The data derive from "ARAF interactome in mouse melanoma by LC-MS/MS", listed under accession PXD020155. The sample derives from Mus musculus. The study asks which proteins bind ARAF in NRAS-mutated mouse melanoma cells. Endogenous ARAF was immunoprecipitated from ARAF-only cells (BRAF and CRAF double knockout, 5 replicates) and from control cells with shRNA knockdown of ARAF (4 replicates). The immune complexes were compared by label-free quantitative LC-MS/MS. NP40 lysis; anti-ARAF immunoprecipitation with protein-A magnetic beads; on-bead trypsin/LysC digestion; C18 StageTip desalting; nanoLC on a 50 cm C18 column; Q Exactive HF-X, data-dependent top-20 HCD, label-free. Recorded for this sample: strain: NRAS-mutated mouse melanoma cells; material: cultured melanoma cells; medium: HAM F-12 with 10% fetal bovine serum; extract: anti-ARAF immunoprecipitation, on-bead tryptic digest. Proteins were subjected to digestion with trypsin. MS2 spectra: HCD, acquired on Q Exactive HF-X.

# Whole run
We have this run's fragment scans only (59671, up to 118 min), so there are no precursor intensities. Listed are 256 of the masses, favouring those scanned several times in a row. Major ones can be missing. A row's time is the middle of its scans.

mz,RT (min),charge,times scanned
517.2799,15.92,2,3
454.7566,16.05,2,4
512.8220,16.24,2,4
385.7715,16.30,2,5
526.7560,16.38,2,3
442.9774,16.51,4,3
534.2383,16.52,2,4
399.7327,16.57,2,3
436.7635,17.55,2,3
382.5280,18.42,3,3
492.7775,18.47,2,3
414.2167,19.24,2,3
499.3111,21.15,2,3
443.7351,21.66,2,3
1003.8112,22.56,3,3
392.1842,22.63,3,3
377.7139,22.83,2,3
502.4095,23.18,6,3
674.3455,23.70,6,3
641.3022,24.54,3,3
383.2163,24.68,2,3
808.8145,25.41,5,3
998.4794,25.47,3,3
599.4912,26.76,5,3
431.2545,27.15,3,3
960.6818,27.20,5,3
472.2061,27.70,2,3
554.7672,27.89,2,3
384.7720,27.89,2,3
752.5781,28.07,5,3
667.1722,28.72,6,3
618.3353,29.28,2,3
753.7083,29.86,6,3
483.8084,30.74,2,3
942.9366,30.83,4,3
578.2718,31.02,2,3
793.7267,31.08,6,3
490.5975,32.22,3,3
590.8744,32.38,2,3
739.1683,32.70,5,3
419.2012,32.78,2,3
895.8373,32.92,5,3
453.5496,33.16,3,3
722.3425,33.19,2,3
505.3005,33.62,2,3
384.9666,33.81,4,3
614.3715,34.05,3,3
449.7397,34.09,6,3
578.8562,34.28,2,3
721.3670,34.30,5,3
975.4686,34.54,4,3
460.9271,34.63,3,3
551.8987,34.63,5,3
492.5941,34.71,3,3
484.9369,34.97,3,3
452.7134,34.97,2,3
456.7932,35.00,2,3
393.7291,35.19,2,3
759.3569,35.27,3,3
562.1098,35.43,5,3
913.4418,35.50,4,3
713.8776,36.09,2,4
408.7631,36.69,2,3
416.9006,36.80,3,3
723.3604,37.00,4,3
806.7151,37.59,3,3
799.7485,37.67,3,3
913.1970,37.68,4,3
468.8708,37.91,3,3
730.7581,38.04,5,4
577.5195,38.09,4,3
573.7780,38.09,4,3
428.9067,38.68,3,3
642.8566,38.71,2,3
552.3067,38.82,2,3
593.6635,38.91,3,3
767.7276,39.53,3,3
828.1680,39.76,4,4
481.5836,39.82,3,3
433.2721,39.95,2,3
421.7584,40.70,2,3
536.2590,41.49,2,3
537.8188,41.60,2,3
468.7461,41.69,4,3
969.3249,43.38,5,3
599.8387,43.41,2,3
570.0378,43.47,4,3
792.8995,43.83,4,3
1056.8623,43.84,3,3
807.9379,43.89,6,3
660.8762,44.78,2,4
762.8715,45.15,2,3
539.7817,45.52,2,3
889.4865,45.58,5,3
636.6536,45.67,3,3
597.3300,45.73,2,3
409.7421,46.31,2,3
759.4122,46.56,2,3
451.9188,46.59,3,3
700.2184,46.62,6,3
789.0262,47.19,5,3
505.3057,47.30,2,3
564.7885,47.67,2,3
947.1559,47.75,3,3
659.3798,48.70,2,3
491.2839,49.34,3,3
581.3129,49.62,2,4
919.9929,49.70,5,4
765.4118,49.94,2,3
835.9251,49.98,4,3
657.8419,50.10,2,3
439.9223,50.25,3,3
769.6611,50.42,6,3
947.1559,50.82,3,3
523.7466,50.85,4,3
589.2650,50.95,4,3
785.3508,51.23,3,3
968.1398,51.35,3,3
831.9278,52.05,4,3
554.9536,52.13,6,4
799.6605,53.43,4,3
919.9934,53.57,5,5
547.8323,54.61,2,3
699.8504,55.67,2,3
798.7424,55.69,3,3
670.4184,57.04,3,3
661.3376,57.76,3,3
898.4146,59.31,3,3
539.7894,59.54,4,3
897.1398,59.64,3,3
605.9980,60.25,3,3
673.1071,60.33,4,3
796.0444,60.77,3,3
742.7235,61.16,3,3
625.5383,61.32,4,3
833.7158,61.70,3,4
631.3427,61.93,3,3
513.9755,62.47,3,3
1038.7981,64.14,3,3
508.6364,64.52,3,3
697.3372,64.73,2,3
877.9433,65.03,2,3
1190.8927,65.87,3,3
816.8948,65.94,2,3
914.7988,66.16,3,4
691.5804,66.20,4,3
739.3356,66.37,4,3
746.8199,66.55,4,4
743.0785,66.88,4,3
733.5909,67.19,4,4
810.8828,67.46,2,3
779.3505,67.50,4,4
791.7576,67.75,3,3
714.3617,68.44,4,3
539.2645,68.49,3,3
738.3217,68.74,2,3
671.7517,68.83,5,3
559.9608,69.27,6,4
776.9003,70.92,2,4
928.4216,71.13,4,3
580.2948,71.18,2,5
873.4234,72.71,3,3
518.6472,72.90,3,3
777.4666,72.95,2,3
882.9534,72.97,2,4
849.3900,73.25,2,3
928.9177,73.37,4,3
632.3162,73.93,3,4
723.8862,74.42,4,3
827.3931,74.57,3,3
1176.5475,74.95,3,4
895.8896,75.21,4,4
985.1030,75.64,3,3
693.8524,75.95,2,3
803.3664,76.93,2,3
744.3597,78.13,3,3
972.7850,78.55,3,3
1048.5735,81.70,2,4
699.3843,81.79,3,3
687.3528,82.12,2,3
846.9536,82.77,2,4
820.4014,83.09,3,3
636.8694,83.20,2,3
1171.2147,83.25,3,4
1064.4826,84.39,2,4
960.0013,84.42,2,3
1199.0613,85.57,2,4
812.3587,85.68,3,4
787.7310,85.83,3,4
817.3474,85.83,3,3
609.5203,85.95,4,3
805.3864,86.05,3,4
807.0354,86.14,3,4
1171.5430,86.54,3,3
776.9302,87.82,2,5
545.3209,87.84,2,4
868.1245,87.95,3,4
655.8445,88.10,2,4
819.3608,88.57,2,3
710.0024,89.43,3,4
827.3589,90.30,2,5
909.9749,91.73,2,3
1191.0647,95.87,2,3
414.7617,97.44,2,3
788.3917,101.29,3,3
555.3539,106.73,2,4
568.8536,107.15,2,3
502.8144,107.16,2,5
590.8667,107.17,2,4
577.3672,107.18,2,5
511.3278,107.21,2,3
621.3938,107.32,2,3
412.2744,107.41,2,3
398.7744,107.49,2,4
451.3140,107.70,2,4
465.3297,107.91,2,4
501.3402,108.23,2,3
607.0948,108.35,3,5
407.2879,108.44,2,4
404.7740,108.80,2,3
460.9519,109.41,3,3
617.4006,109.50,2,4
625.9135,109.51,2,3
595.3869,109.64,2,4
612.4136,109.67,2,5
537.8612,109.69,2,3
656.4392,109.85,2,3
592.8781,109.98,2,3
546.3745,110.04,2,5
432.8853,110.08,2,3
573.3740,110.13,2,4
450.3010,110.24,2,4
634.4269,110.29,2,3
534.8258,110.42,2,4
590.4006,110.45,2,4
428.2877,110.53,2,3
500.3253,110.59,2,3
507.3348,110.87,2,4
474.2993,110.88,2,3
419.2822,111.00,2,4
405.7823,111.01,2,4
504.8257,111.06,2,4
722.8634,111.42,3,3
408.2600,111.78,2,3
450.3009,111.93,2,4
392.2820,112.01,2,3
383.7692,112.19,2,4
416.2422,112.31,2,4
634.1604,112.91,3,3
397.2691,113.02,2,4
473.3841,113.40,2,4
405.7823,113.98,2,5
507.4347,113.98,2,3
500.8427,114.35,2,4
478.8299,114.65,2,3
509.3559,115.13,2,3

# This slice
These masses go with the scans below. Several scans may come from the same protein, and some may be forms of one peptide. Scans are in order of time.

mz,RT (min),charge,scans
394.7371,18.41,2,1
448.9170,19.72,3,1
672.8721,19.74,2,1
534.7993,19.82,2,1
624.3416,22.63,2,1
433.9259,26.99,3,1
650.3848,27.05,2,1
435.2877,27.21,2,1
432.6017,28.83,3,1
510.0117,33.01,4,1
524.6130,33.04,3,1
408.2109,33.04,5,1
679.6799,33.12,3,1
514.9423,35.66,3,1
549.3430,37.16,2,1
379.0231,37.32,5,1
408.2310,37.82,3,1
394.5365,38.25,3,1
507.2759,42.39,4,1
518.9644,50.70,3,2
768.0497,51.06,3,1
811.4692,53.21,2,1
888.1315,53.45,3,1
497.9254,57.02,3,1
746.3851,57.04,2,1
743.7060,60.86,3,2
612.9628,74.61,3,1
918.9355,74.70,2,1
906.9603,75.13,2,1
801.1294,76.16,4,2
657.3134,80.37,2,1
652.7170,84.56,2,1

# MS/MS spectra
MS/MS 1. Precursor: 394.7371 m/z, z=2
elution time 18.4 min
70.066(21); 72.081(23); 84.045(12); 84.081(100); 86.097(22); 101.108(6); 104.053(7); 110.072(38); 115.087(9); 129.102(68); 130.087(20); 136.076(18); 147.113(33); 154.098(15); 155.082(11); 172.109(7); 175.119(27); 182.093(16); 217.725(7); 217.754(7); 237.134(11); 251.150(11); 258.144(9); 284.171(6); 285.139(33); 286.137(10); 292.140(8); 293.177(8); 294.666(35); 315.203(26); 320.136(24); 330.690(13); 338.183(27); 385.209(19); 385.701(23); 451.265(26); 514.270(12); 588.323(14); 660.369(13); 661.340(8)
Top candidate: KPFTPAK
Chance of being right: 0.90
From: Phenylalanine--tRNA ligase alpha subunit (Farsa, Q8C0C7)
Annotated peaks:
70.066	imm. P
84.081	imm. K-NH3
101.108	a1+
129.102	y1-H2O+
130.087	y1-NH3+
147.113	y1+
315.203	y3+
330.690	y6++
660.369	y6+

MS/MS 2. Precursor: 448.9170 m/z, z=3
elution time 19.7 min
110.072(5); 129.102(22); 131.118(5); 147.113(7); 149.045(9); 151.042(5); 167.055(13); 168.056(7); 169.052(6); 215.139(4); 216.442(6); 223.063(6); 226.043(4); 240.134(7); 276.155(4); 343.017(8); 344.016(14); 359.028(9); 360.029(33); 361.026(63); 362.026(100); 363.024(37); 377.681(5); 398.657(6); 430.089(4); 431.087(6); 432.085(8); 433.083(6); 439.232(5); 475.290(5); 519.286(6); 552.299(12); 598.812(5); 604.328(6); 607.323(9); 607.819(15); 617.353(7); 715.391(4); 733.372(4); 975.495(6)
Top candidate: IQKELEEAKEK
Chance of being right: 0.90
From: Nuclear cap-binding protein subunit 1 (Ncbp1, Q3UYV9)
Annotated peaks:
129.102	y1-H2O+
147.113	y1+
276.155	y2+
475.290	y4+
552.299	y9++
604.328	y5+
607.323	y10-H2O++
607.819	y10-NH3++
733.372	y6+
975.495	y8+

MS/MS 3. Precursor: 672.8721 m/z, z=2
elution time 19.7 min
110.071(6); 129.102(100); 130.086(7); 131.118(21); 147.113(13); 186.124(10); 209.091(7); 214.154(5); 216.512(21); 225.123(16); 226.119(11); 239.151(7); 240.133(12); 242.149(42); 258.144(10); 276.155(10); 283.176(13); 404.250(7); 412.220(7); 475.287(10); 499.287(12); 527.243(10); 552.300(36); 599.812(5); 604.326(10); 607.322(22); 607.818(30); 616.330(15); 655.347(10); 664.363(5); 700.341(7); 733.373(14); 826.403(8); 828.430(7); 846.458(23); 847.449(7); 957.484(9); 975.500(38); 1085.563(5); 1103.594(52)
Same neutral mass as scan 2, in a different charge state and at about the same time. Recurring here: that scan's y1+, y2+, y4+, y5+, y6+, y8+ and y9++.
Top candidate: IQKELEEAKEK
Chance of being right: 0.99
From: Nuclear cap-binding protein subunit 1 (Ncbp1, Q3UYV9)
Annotated peaks:
129.102	y1-H2O+
130.086	y1-NH3+
147.113	y1+
214.154	a2+
225.123	b2-NH3+
242.149	b2+
258.144	y2-H2O+
276.155	y2+
404.250	y3+
475.287	y4+
499.287	b4+
552.300	y9++
604.326	y5+
607.322	y10-H2O++
607.818	y10-NH3++
616.330	y10++
664.363	p-NH3++
733.373	y6+
846.458	y7+
957.484	y8-H2O+
975.500	y8+
1103.594	y9+

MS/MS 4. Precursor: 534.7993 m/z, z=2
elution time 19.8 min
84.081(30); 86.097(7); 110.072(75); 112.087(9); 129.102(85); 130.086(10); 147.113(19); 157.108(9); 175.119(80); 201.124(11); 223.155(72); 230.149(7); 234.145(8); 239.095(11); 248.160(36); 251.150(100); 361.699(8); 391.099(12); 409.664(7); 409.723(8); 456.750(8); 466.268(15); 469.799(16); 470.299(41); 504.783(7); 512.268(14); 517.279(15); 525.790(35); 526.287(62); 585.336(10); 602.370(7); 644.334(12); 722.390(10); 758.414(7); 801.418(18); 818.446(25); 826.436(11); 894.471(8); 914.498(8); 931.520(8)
Top candidate: HLSEASIRR
Chance of being right: 0.98
From: A-kinase anchoring protein 17A (Akap17a, A0AAA9WW07)
Annotated peaks:
86.097	imm. L/I
110.072	imm. H
112.087	imm. R-NH3
157.108	y1-H2O+
175.119	y1+
201.124	int(LS)
223.155	a2+
251.150	b2+
409.723	y7++
466.268	y8++
525.790	p-H2O++
526.287	p-NH3++
585.336	y5-NH3+
602.370	y5+
801.418	y7-NH3+
818.446	y7+
894.471	b8+
914.498	y8-NH3+
931.520	y8+

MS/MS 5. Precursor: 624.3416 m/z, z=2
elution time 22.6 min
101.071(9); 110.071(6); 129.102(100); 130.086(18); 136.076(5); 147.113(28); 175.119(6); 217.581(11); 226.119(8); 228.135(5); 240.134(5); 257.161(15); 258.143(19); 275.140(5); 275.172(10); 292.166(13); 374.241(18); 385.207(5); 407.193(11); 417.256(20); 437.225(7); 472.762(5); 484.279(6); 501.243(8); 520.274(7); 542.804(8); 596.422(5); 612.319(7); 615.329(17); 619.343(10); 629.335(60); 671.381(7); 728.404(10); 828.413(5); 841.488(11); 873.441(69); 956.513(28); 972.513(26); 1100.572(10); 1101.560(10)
Top candidate: YKDLVPDNRK
Chance of being right: 0.99
From: RNA transcription, translation and transport factor protein (RTRAF, Q9CQE8)
Annotated peaks:
129.102	y1-H2O+
130.086	y1-NH3+
136.076	imm. Y
147.113	y1+
275.140	b2-NH3+
292.166	b2+
407.193	b3+
417.256	y3+
520.274	b4+
542.804	y9++
615.329	p-H2O++
619.343	b5+
629.335	y5+
728.404	y6+
841.488	y7+
956.513	y8+
1101.560	b9+

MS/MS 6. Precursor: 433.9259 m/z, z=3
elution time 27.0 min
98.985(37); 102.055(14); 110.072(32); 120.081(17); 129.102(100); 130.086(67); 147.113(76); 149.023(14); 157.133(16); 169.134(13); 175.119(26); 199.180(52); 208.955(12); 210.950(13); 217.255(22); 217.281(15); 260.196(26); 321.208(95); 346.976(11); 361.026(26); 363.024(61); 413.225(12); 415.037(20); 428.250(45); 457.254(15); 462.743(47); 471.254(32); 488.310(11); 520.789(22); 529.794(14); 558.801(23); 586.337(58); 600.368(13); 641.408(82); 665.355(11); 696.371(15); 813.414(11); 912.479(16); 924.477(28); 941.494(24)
Top candidate: KIREGEVEVLK
Chance of being right: 0.99
From: Caveolae-associated protein 1 (Cavin1, O54724)
Annotated peaks:
102.055	imm. E
129.102	y1-H2O+
130.086	y1-NH3+
147.113	y1+
260.196	y2+
428.250	p-NH3+++
462.743	b8-NH3++
471.254	b8++
488.310	y4+
520.789	b9++
529.794	y9++
586.337	y10++
696.371	b6-NH3+
924.477	b8-NH3+
941.494	b8+

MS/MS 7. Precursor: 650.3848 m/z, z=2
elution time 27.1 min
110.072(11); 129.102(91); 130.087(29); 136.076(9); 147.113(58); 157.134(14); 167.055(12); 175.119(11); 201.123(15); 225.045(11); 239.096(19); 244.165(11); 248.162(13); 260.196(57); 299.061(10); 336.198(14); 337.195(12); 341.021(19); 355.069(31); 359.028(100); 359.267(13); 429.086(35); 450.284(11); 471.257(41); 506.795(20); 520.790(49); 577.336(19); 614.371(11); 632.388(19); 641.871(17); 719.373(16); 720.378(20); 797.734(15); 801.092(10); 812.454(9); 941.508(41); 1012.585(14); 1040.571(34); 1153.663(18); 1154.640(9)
The same neutral mass as scan 6, at another charge and at about the same time. Recurring here: scan 6's b8+, b8++, b9++, y1+ and y2+.
Top candidate: KIREGEVEVLK
Chance of being right: 0.90
From: Caveolae-associated protein 1 (Cavin1, O54724)
Annotated peaks:
129.102	y1-H2O+
130.087	y1-NH3+
147.113	y1+
260.196	y2+
359.267	y3+
471.257	b8++
520.790	b9++
577.336	b10++
641.871	p-NH3++
812.454	b7+
941.508	b8+
1012.585	a9+
1040.571	b9+
1153.663	b10+
1154.640	y10-NH3+

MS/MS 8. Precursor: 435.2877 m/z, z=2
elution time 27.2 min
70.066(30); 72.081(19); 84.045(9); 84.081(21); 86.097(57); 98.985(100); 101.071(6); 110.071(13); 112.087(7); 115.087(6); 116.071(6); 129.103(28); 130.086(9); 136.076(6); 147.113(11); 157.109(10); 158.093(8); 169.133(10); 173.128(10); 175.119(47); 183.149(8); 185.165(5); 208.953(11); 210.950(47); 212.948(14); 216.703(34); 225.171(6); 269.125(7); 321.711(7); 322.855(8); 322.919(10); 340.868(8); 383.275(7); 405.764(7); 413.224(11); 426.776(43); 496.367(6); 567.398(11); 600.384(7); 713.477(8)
Top candidate: RLLLAQR
Chance of being right: 0.98
From: A-kinase anchoring protein 17A (Akap17a, A0AAA9WW07)
Annotated peaks:
84.045	imm. Q-NH3
86.097	imm. L/I
101.071	imm. Q
112.087	imm. R-NH3
157.109	y1-H2O+
158.093	y1-NH3+
175.119	y1+
383.275	b3+
426.776	p-NH3++
496.367	b4+
567.398	b5+
600.384	y5+
713.477	y6+

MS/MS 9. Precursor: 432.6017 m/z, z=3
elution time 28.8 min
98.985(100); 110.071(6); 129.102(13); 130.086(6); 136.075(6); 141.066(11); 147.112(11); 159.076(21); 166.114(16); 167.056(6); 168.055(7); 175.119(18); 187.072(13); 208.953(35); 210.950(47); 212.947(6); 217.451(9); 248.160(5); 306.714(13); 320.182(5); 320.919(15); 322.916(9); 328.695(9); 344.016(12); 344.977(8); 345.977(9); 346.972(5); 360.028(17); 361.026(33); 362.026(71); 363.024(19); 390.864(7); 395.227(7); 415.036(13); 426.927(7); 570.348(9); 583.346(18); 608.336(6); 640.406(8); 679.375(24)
Top candidate: LGTRLVPVERR
Chance of being right: 0.90
From: Caveolae-associated protein 1 (Cavin1, O54724)
Annotated peaks:
166.114	y2++
175.119	y1+
320.182	y5-NH3++
328.695	y5++
426.927	p-NH3+++
583.346	y10-NH3++
640.406	b6+

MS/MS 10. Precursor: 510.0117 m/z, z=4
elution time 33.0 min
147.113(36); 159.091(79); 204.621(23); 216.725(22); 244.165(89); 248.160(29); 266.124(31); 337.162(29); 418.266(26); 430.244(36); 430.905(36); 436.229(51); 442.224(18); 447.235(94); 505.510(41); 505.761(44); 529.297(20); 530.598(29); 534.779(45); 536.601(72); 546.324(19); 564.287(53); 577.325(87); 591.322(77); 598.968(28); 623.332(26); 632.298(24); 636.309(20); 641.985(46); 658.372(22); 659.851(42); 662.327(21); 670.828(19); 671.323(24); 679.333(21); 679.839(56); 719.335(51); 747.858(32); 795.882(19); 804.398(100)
Top candidate: IEDRGNLRNIHSSDWPK
Chance of being right: 0.99
From: RNA transcription, translation and transport factor protein (RTRAF, Q9CQE8)
Annotated peaks:
147.113	y1+
159.091	imm. W
244.165	y2+
430.244	y3+
505.510	p-H2O++++
505.761	p-H2O++++ 13C
534.779	b9++
536.601	b14+++
591.322	b10++
598.968	y15+++
632.298	y5+
641.985	y16+++
659.851	b11++
719.335	y6+
795.882	b14-NH3++
804.398	b14++
Probably mixed in: HQAVQLPREGQEDQGLTK [z=4] - y2+ 248.160, b2+ 266.124, b3+ 337.162, y4+ 418.266, b4+ 436.229, y5+ 546.324, b5+ 564.287

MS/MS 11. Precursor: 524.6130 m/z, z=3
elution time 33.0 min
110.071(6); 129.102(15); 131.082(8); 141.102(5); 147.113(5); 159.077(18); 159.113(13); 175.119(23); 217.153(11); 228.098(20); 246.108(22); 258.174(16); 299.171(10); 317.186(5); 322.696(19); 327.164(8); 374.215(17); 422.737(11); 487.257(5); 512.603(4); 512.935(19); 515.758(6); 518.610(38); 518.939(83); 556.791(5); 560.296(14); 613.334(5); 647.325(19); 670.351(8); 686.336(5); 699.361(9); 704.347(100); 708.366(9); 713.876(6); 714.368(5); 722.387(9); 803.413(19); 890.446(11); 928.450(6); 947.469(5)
Top candidate: QSNLREAEEALRR
Chance of being right: 0.99
From: Transcription initiation factor TFIID subunit 5 (Taf5, Q8C092)
Annotated peaks:
175.119	y1+
258.174	y4++
322.696	y5++
422.737	y7++
487.257	y8++
518.610	p-H2O+++
518.939	p-NH3+++
556.791	y9-NH3++
613.334	y10-NH3++
670.351	y11-NH3++
699.361	b12++
713.876	y12-NH3++
722.387	y12++
928.450	b8+
Probably mixed in: TGSVGSWGAAR [z=2] - b2+ 159.077, b3+ 246.108, y4+ 374.215, y5+ 560.296, y6+ 647.325, y7+ 704.347, y8+ 803.413, y9+ 890.446, y10+ 947.469

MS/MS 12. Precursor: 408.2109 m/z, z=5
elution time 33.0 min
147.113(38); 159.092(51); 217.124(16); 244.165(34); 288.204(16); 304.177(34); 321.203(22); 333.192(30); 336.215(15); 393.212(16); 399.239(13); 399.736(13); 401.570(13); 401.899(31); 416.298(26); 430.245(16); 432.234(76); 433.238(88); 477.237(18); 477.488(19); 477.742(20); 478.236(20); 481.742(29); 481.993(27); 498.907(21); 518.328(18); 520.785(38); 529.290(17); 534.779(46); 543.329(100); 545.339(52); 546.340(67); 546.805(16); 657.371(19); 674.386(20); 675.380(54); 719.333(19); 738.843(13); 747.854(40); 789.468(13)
The same neutral mass as scan 10, in a different charge state and at about the same time. Shared peaks include scan 10's b9++, y1+, y2+, y3+ and y6+.
Top candidate: IEDRGNLRNIHSSDWPK
Chance of being right: 0.90
From: RNA transcription, translation and transport factor protein (RTRAF, Q9CQE8)
Annotated peaks:
147.113	y1+
159.092	imm. W
244.165	y2+
430.245	y3+
534.779	b9++
719.333	y6+
Probably mixed in: RFQLEELRK [z=3] - b2+ 304.177, y3+ 416.298, b3+ 432.234, y4+ 545.339, y5+ 674.386

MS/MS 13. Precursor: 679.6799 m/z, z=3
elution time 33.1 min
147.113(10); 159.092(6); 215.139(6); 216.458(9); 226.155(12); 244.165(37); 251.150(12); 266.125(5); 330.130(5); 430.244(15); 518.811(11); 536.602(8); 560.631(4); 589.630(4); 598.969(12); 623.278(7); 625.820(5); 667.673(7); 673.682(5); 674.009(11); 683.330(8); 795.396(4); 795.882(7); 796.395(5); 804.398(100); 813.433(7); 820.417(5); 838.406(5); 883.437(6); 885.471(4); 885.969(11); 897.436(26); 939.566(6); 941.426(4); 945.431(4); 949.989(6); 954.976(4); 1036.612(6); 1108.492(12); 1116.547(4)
Same neutral mass as scan 10, at another charge and at about the same time. The peaks in common include scan 10's b14++, y1+, y2+, y3+ and y15+++.
Top candidate: IEDRGNLRNIHSSDWPK
Chance of being right: 0.60
Close rivals: none of these (confidence 0.40)
From: RNA transcription, translation and transport factor protein (RTRAF, Q9CQE8), if the peptide is right
Annotated peaks:
147.113	y1+
159.092	imm. W
215.139	a2+
226.155	y2-H2O+
244.165	y2+
251.150	int(IH)
430.244	y3+
560.631	y14+++
598.969	y15+++
673.682	p-H2O+++
674.009	p-NH3+++
795.396	b14-H2O++
795.882	b14-NH3++
804.398	b14++
897.436	b15++

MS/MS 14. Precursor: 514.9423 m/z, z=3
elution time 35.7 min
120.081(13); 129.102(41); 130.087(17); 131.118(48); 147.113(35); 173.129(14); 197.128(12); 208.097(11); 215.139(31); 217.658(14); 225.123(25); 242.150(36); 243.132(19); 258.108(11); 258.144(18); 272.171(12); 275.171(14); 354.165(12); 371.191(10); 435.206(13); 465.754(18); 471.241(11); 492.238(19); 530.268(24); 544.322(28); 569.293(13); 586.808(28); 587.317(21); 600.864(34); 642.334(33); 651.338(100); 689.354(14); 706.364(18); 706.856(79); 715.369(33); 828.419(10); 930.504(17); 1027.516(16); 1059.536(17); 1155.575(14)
Top candidate: LQELELQREEQK
Chance of being right: 0.99
From: A-kinase anchoring protein 17A (Akap17a, A0AAA9WW07)
Annotated peaks:
129.102	y1-H2O+
130.087	y1-NH3+
147.113	y1+
215.139	int(EL-CO)
225.123	b2-NH3+
242.150	b2+
243.132	int(EL)
258.108	int(QE)
258.144	y2-NH3+
275.171	y2+
354.165	b3-NH3+
371.191	b3+
465.754	y7++
530.268	y8++
586.808	y9++
642.334	y10-H2O++
651.338	y10++
689.354	y5+
706.364	y11-H2O++
706.856	y11-NH3++
715.369	y11++
930.504	y7+
1059.536	y8+

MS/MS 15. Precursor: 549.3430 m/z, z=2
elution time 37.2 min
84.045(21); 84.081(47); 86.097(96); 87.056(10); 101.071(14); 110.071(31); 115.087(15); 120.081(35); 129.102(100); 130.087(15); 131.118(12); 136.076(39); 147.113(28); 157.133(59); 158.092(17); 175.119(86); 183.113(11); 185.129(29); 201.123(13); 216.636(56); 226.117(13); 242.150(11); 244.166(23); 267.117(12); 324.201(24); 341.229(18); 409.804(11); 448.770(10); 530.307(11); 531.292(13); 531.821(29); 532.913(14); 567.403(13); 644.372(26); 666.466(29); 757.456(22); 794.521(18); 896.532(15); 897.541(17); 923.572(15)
Top candidate: AIRILVQER
Chance of being right: 0.99
From: RNA transcription, translation and transport factor protein (RTRAF, Q9CQE8)
Annotated peaks:
84.045	imm. E-H2O
86.097	imm. L/I
101.071	imm. Q
157.133	a2+
158.092	y1-NH3+
175.119	y1+
185.129	b2+
324.201	b3-NH3+
341.229	b3+
448.770	y7-NH3++
531.292	y4+
567.403	b5+
644.372	y5+
666.466	b6+
757.456	y6+
794.521	b7+
896.532	y7-NH3+
897.541	y7-NH3+ 13C
923.572	b8+

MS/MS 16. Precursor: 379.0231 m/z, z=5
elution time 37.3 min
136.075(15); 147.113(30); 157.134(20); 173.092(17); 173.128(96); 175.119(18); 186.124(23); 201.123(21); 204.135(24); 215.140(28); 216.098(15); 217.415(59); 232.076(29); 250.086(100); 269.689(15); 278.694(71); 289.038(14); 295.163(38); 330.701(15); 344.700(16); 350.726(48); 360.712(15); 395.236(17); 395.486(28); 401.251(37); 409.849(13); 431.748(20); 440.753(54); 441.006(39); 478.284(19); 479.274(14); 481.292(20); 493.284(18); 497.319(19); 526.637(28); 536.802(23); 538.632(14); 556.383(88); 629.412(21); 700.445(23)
Top candidate: LEAHIRVPSSTAGRVIGK
Chance of being right: 0.90
From: Insulin-like growth factor 2 mRNA-binding protein 2 (Igf2bp2, Q5SF07)
Annotated peaks:
147.113	y1+
186.124	y2-H2O+
204.135	y2+
215.140	a2+
350.726	y7++
360.712	b6++
401.251	y8++
478.284	int(AHIR)
479.274	y10-H2O++
493.284	b9-H2O++
526.637	y15+++
536.802	y11++
629.412	y6+
700.445	y7+

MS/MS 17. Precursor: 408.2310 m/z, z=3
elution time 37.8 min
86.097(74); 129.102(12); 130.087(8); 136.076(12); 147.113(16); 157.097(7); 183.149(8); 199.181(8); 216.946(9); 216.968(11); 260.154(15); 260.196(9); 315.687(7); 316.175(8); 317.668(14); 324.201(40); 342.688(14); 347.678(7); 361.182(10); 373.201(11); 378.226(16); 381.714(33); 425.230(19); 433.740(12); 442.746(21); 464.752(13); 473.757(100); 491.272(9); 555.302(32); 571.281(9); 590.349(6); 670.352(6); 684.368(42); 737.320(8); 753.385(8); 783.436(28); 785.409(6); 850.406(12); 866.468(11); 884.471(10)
Top candidate: ISRDSYQLLK
Chance of being right: 0.99
From: a variant or close relative of Transcription initiation factor TFIID subunit 5 (Taf5, Q8C092)
Annotated peaks:
86.097	imm. L/I
129.102	y1-H2O+
130.087	y1-NH3+
136.076	imm. Y
147.113	y1+
260.196	y2+
425.230	y7-NH3++
433.740	y7++
555.302	y9++
850.406	b7+
866.468	y7+

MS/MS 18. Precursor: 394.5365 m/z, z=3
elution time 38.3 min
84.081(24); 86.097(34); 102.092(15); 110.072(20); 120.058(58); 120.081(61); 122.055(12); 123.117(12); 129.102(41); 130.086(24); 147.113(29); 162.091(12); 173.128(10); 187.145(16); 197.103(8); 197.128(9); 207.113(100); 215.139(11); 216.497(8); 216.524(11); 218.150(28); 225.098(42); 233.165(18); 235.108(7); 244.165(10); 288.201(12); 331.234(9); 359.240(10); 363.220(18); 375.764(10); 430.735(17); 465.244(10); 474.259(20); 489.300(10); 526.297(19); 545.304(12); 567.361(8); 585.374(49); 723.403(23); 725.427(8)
Top candidate: SFSHSFSALAK
Chance of being right: 0.99
From: Nuclear cap-binding protein subunit 1 (Ncbp1, Q3UYV9)
Annotated peaks:
84.081	imm. K-NH3
86.097	imm. L/I
110.072	imm. H
120.081	imm. F
129.102	y1-H2O+
130.086	y1-NH3+
147.113	y1+
197.103	int(SH-CO)
207.113	a2+
218.150	y2+
225.098	int(SH)
235.108	b2+
331.234	y3+
430.735	y8++
465.244	y9-H2O++
489.300	y5+
723.403	y7+

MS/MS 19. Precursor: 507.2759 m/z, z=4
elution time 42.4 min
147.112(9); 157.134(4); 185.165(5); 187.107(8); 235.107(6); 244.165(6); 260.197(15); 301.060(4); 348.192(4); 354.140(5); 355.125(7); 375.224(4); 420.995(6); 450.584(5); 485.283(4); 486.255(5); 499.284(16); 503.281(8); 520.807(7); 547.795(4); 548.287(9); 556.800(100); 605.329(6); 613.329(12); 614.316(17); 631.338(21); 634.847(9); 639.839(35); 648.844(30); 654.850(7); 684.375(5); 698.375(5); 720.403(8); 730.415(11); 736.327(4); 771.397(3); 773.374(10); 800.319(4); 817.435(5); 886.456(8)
Top candidate: RLIGRTWNDPSVQQDIK
Chance of being right: 0.99
From: Endoplasmic reticulum chaperone BiP (Hspa5, P20029)
Annotated peaks:
147.112	y1+
187.107	int(SV)
260.197	y2+
375.224	y3+
486.255	y4-NH3+
499.284	b8++
503.281	y4+
547.795	b9-H2O++
548.287	b9-NH3++
556.800	b9++
605.329	b10++
613.329	y5-H2O+
614.316	y5-NH3+
631.338	y5+
639.839	b11-H2O++
648.844	b11++
698.375	b12++
730.415	y6+
817.435	y7+

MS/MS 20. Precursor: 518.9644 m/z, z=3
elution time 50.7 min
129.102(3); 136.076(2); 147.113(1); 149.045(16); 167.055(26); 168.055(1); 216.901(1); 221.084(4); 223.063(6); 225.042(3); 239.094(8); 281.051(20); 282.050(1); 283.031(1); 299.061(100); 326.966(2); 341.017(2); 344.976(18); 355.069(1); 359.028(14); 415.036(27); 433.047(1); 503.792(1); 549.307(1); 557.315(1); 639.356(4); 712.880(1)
Top candidate: unidentified

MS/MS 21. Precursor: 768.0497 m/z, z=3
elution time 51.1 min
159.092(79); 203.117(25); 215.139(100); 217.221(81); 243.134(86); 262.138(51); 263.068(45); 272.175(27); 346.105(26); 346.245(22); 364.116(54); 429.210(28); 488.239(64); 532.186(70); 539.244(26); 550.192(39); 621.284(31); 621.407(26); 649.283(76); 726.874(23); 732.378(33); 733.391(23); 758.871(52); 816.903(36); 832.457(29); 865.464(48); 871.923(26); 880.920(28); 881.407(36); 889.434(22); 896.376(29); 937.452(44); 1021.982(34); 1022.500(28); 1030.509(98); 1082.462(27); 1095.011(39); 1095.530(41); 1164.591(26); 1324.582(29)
Top candidate: IEWLESHQDADIEDFKAKK
Chance of being right: 0.90
From: Endoplasmic reticulum chaperone BiP (Hspa5, P20029)
Annotated peaks:
159.092	imm. W
215.139	a2+
243.134	b2+
346.245	y3+
429.210	b3+
621.407	y5+
865.464	y7+
871.923	y15-H2O++
880.920	y15++
937.452	y16++
1021.982	y17-NH3++
1030.509	y17++
1095.011	y18++
1324.582	b11+

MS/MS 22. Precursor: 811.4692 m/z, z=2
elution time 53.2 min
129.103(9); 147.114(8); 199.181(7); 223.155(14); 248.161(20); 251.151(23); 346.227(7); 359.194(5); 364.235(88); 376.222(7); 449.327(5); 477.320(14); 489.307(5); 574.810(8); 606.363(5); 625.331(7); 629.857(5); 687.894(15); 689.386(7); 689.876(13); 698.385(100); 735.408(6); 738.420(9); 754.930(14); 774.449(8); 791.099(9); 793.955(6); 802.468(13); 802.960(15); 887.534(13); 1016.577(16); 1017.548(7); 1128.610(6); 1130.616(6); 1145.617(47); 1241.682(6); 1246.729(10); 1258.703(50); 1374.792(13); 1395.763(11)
Top candidate: LLHIEELRELQTK
Chance of being right: 0.99
From: RNA transcription, translation and transport factor protein (RTRAF, Q9CQE8)
Annotated peaks:
129.103	y1-H2O+
147.114	y1+
199.181	a2+
223.155	int(LH-CO)
248.161	y2+
251.151	int(LH)
346.227	b3-H2O+
359.194	y3-NH3+
364.235	b3+
376.222	y3+
449.327	a4+
477.320	b4+
489.307	y4+
606.363	b5+
629.857	y10++
687.894	b11++
689.386	y11-H2O++
689.876	y11-NH3++
698.385	y11++
735.408	b6+
738.420	b12++
754.930	y12++
774.449	y6+
802.468	p-H2O++
802.960	p-NH3++
887.534	y7+
1016.577	y8+
1145.617	y9+
1241.682	y10-NH3+
1246.729	b10+
1258.703	y10+
1374.792	b11+
1395.763	y11+

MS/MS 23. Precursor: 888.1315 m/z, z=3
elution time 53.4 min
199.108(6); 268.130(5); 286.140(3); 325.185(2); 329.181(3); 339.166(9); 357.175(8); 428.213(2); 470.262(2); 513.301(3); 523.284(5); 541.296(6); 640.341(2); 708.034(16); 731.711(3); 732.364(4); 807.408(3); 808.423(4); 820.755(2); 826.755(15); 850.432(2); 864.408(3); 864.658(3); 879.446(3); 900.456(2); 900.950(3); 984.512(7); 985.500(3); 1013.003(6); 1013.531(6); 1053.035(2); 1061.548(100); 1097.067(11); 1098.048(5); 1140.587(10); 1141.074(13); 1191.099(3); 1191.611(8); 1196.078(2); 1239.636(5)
Top candidate: LAPTSAPGPASVASSASGPERPSEAVLR
Chance of being right: 0.90
From: A-kinase anchoring protein 17A (Akap17a, A0AAA9WW07)
Annotated peaks:
199.108	int(PT)
268.130	int(PTS-H2O)
286.140	int(PTS)
329.181	y6-NH3++
357.175	int(APTS)
470.262	b5+
513.301	a6+
523.284	b6-H2O+
541.296	b6+
640.341	y12-H2O++
807.408	y16++
826.755	y26+++
850.432	y27+++
900.456	y18++
984.512	y20++
1013.003	y21++
1053.035	y22-NH3++
1061.548	y22++
1097.067	y23++
1140.587	y24++
1191.099	y25++
1191.611	y25++ 13C
1239.636	y26++

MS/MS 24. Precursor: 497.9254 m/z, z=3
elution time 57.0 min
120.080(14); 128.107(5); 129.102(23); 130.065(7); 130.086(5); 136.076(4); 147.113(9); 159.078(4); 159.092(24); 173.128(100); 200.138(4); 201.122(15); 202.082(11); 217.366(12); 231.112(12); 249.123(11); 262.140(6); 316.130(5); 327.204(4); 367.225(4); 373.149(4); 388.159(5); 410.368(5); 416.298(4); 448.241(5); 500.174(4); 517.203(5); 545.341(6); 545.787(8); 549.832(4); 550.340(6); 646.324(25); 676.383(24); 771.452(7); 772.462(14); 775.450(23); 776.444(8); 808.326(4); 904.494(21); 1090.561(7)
Top candidate: SISNWEVMERLK
Chance of being right: 0.99
From: A-kinase anchoring protein 17A (Akap17a, A0AAA9WW07)
Annotated peaks:
129.102	y1-H2O+
130.086	y1-NH3+
147.113	y1+
159.092	imm. W
173.128	a2+
200.138	y3-NH3++
201.122	b2+
202.082	int(SN)
316.130	int(WE)
388.159	int(SNW)
416.298	y3+
517.203	int(SNWE)
545.341	y4+
545.787	y8++
646.324	y10++
676.383	y5+
775.450	y6+
904.494	y7+
1090.561	y8+

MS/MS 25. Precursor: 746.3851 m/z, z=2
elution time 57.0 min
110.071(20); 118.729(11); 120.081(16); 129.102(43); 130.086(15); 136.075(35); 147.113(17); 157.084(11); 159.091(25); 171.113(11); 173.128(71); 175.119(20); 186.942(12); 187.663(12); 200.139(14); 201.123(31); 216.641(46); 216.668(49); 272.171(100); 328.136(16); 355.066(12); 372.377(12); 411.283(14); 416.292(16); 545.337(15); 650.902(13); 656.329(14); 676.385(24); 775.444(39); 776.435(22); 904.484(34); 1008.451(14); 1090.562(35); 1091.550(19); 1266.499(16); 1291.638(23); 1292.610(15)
The same neutral mass as scan 24, at another charge and at about the same time. The peaks in common include that scan's b2+, y1+, y3+, y4+, y5+, y6+, y7+ and y8+.
Top candidate: SISNWEVMERLK
Chance of being right: 0.99
From: A-kinase anchoring protein 17A (Akap17a, A0AAA9WW07)
Annotated peaks:
129.102	y1-H2O+
130.086	y1-NH3+
147.113	y1+
159.091	imm. W
173.128	a2+
201.123	b2+
416.292	y3+
545.337	y4+
676.385	y5+
775.444	y6+
904.484	y7+
1090.562	y8+
1291.638	y10+

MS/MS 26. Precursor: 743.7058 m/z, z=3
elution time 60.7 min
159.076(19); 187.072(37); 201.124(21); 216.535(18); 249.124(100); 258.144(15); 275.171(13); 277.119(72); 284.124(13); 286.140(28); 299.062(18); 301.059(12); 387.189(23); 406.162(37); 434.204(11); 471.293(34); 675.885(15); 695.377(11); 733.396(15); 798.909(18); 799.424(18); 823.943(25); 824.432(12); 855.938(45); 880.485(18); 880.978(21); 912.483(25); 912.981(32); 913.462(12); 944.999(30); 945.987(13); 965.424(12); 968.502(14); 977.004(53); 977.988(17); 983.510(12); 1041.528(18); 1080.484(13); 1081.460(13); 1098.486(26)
Top candidate: FEELNMDLFRSTM(ox)KPVQK
Chance of being right: 0.98
From: Endoplasmic reticulum chaperone BiP (Hspa5, P20029)
Annotated peaks:
249.124	a2+
258.144	y2-NH3+
275.171	y2+
277.119	b2+
406.162	b3+
471.293	y4+
675.885	y11++
733.396	y12++
798.909	y13++
823.943	y14-CH4SO++
855.938	y14++
880.485	y15-CH4SO++
912.483	y15++
912.981	y15++ 13C
944.999	y16-CH4SO++
977.004	y16++
977.988	b16++
1041.528	y17++

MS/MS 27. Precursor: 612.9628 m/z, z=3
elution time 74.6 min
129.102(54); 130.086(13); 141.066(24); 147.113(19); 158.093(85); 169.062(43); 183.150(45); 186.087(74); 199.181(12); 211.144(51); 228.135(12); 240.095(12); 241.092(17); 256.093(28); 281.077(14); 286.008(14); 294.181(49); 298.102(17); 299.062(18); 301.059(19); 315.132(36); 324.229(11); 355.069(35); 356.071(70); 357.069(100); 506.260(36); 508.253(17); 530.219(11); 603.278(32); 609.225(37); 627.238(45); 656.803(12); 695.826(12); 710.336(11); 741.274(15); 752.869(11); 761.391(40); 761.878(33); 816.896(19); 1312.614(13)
Top candidate: NAEPLINLDVNNPDFK plus an aluminium ion in place of three protons (+23.958 Da), site not determined
Chance of being right: 0.40
Close rivals: none of these (confidence 0.60)
From: RNA transcription, translation and transport factor protein (RTRAF, Q9CQE8), if the peptide is right
Annotated peaks:
129.102	y1-H2O+
130.086	y1-NH3+
147.113	y1+
158.093	a2+
169.062	b2-NH3+
186.087	b2+
294.181	y2+
298.102	b3-NH3+
315.132	b3+
324.229	int(PLI)
506.260	y4+
508.253	y13+++
603.278	y5-NH3+
656.803	y11++
752.869	y13-H2O++
761.878	y13++
1312.614	y11+

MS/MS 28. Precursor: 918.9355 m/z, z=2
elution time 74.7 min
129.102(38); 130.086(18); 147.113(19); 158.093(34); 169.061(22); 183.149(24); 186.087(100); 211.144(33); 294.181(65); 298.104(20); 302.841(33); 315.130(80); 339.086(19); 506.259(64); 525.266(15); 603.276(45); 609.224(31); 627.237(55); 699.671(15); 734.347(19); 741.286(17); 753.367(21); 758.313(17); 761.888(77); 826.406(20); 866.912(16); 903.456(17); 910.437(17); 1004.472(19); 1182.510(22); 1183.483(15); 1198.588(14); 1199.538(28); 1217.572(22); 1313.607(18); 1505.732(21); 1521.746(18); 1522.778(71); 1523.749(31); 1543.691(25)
Top candidate: NAEPLINLDVNNPDFK plus an aluminium ion in place of three protons (+23.958 Da), site not determined
Chance of being right: 0.90
From: RNA transcription, translation and transport factor protein (RTRAF, Q9CQE8)
Annotated peaks:
129.102	y1-H2O+
130.086	y1-NH3+
147.113	y1+
158.093	a2+
169.061	b2-NH3+
183.149	int(PL-CO)
186.087	b2+
211.144	int(PL)
294.181	y2+
298.104	b3-NH3+
315.130	b3+
506.259	y4+
525.266	b5+
603.276	y5-NH3+
734.347	y6+
753.367	y13-NH3++
761.888	y13++
826.406	y14++
910.437	p-NH3++
1004.472	b9+
1182.510	y10-NH3+
1199.538	y10+
1217.572	b11+
1313.607	b12-H2O+
1505.732	y13-NH3+
1522.778	y13+
1543.691	b14+

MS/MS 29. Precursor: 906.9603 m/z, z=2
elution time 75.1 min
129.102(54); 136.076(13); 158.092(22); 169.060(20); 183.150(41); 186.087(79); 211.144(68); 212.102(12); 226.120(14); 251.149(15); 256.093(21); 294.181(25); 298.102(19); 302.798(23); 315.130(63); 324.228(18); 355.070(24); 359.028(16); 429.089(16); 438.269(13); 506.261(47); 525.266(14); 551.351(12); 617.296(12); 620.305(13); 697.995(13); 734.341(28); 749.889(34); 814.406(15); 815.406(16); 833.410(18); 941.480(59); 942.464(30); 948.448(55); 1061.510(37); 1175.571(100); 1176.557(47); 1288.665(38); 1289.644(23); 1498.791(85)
Compared with scan 28, the neutral mass is about 23.95 Da lighter. Recurring here: that scan's b2+, b3+, b5+, y2+, y4+ and y6+. Shifted by that mass: that scan's y10+ to 1175.571.
Top candidate: NAEPLINLDVNNPDFK
Chance of being right: 0.99
From: RNA transcription, translation and transport factor protein (RTRAF, Q9CQE8)
Annotated peaks:
129.102	y1-H2O+
158.092	a2+
169.060	b2-NH3+
183.150	int(PL-CO)
186.087	b2+
211.144	int(PL)
212.102	int(NP)
294.181	y2+
298.102	b3-NH3+
315.130	b3+
324.228	int(PLI)
438.269	int(PLIN)
506.261	y4+
525.266	b5+
551.351	int(PLINL)
620.305	y5+
734.341	y6+
749.889	y13++
814.406	y14++
815.406	y7-H2O+
833.410	y7+
948.448	y8+
1061.510	y9+
1175.571	y10+
1288.665	y11+
1289.644	b12-H2O+
1498.791	y13+

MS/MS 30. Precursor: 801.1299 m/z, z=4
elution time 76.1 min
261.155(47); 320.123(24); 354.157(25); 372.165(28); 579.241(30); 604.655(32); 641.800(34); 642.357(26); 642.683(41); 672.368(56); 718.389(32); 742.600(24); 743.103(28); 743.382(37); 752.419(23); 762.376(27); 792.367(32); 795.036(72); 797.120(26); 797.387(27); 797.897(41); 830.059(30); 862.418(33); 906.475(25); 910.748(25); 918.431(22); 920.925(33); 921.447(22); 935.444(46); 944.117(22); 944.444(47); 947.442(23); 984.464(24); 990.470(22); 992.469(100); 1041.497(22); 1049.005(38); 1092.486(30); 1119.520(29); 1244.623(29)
Top candidate: SFHTFSFGGHLNFEAYVQYREYAGFAR
Chance of being right: 0.60
Close rivals: none of these (confidence 0.40)
From: A-kinase anchoring protein 17A (Akap17a, A0AAA9WW07), if the peptide is right
Annotated peaks:
354.157	b6++
372.165	b3+
742.600	y25++++
797.387	y13++
935.444	y15++
944.117	y24+++
944.444	y24+++ 13C
992.469	y16++
1049.005	y17++

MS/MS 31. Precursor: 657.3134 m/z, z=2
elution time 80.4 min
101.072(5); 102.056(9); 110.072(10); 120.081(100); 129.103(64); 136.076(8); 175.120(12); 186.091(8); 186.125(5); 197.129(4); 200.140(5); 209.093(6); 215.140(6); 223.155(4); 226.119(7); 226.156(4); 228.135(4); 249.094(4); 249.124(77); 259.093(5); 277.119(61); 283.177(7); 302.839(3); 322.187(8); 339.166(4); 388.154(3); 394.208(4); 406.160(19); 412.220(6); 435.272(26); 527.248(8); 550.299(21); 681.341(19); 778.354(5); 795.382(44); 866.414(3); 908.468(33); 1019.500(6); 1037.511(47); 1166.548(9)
Top candidate: FEELNMDLFR
Chance of being right: 0.99
From: Endoplasmic reticulum chaperone BiP (Hspa5, P20029)
Annotated peaks:
102.056	imm. E
120.081	imm. F
175.120	y1+
200.140	int(LN-CO)
228.135	int(LN)
249.124	a2+
259.093	int(EE)
277.119	b2+
322.187	y2+
388.154	b3-H2O+
406.160	b3+
435.272	y3+
550.299	y4+
681.341	y5+
778.354	y6-NH3+
795.382	y6+
908.468	y7+
1019.500	y8-H2O+
1037.511	y8+
1166.548	y9+

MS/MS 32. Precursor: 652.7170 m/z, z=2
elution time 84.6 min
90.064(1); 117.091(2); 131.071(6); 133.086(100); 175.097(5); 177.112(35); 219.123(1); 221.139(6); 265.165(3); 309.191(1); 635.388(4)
Top candidate: no reliable match

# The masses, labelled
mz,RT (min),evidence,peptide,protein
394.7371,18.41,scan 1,KPFTPAK,Farsa
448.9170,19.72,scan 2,IQKELEEAKEK,Ncbp1
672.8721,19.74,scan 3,IQKELEEAKEK,Ncbp1
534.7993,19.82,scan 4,HLSEASIRR,Akap17a
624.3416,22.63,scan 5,YKDLVPDNRK,RTRAF
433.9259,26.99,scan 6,KIREGEVEVLK,Cavin1
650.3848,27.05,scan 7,KIREGEVEVLK,Cavin1
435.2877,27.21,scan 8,RLLLAQR,Akap17a
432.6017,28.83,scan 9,LGTRLVPVERR,Cavin1
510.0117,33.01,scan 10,IEDRGNLRNIHSSDWPK,RTRAF
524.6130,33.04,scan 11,QSNLREAEEALRR,Taf5
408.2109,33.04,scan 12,IEDRGNLRNIHSSDWPK,RTRAF
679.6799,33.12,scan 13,IEDRGNLRNIHSSDWPK (uncertain),"RTRAF, if the peptide is right"
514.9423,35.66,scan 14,LQELELQREEQK,Akap17a
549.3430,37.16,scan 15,AIRILVQER,RTRAF
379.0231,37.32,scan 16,LEAHIRVPSSTAGRVIGK,Igf2bp2
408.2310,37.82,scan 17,ISRDSYQLLK,a variant or close relative of Taf5
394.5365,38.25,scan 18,SFSHSFSALAK,Ncbp1
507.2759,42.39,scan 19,RLIGRTWNDPSVQQDIK,Hspa5
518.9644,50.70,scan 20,no label,-
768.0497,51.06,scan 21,IEWLESHQDADIEDFKAKK,Hspa5
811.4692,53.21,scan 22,LLHIEELRELQTK,RTRAF
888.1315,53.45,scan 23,LAPTSAPGPASVASSASGPERPSEAVLR,Akap17a
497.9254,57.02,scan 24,SISNWEVMERLK,Akap17a
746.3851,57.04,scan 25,SISNWEVMERLK,Akap17a
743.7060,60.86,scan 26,FEELNMDLFRSTM(ox)KPVQK,Hspa5
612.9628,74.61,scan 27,"NAEPLINLDVNNPDFK and an aluminium ion in place of three protons (+23.958 Da), position not fixed by the fragments (only a guess)","RTRAF, if the peptide is right"
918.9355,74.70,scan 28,NAEPLINLDVNNPDFK + an aluminium ion in place of three protons (+23.958 Da) (site open),RTRAF
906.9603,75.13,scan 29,NAEPLINLDVNNPDFK,RTRAF
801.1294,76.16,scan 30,SFHTFSFGGHLNFEAYVQYREYAGFAR (uncertain),"Akap17a, if the peptide is right"
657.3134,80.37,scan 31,FEELNMDLFR,Hspa5
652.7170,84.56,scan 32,no label,-

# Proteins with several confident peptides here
- Scans 2, 3 and 18: 2 peptides of Nuclear cap-binding protein subunit 1 (Ncbp1, Q3UYV9). These scans cover residues 558-568 and 655-665 of its 790 residues.
- Scans 4, 8, 14, 23, 24 and 25: 5 peptides of A-kinase anchoring protein 17A (Akap17a, A0AAA9WW07). These scans cover residues 45-56, 204-231, 318-326, 334-345 and 418-424 of its 717 residues. Scan 30 may belong here too.
- Scans 5, 10, 12, 15, 22, 28 and 29: 5 peptides of RNA transcription, translation and transport factor protein (RTRAF, Q9CQE8). These scans cover residues 42-58, 99-108, 116-131, 155-163 and 206-218 of its 244 residues. Scans 13 and 27 may belong here too.
- Scans 6, 7 and 9: 2 peptides of Caveolae-associated protein 1 (Cavin1, O54724). These scans cover residues 279-289 and 329-339 of its 392 residues.
- Scans 11 and 17: 2 peptides of Transcription initiation factor TFIID subunit 5 (Taf5, Q8C092) or of its close relatives.
- Scans 19, 21, 26 and 31: 4 peptides of Endoplasmic reticulum chaperone BiP (Hspa5, P20029). These scans cover residues 98-114, 328-345 and 603-621 of its 655 residues.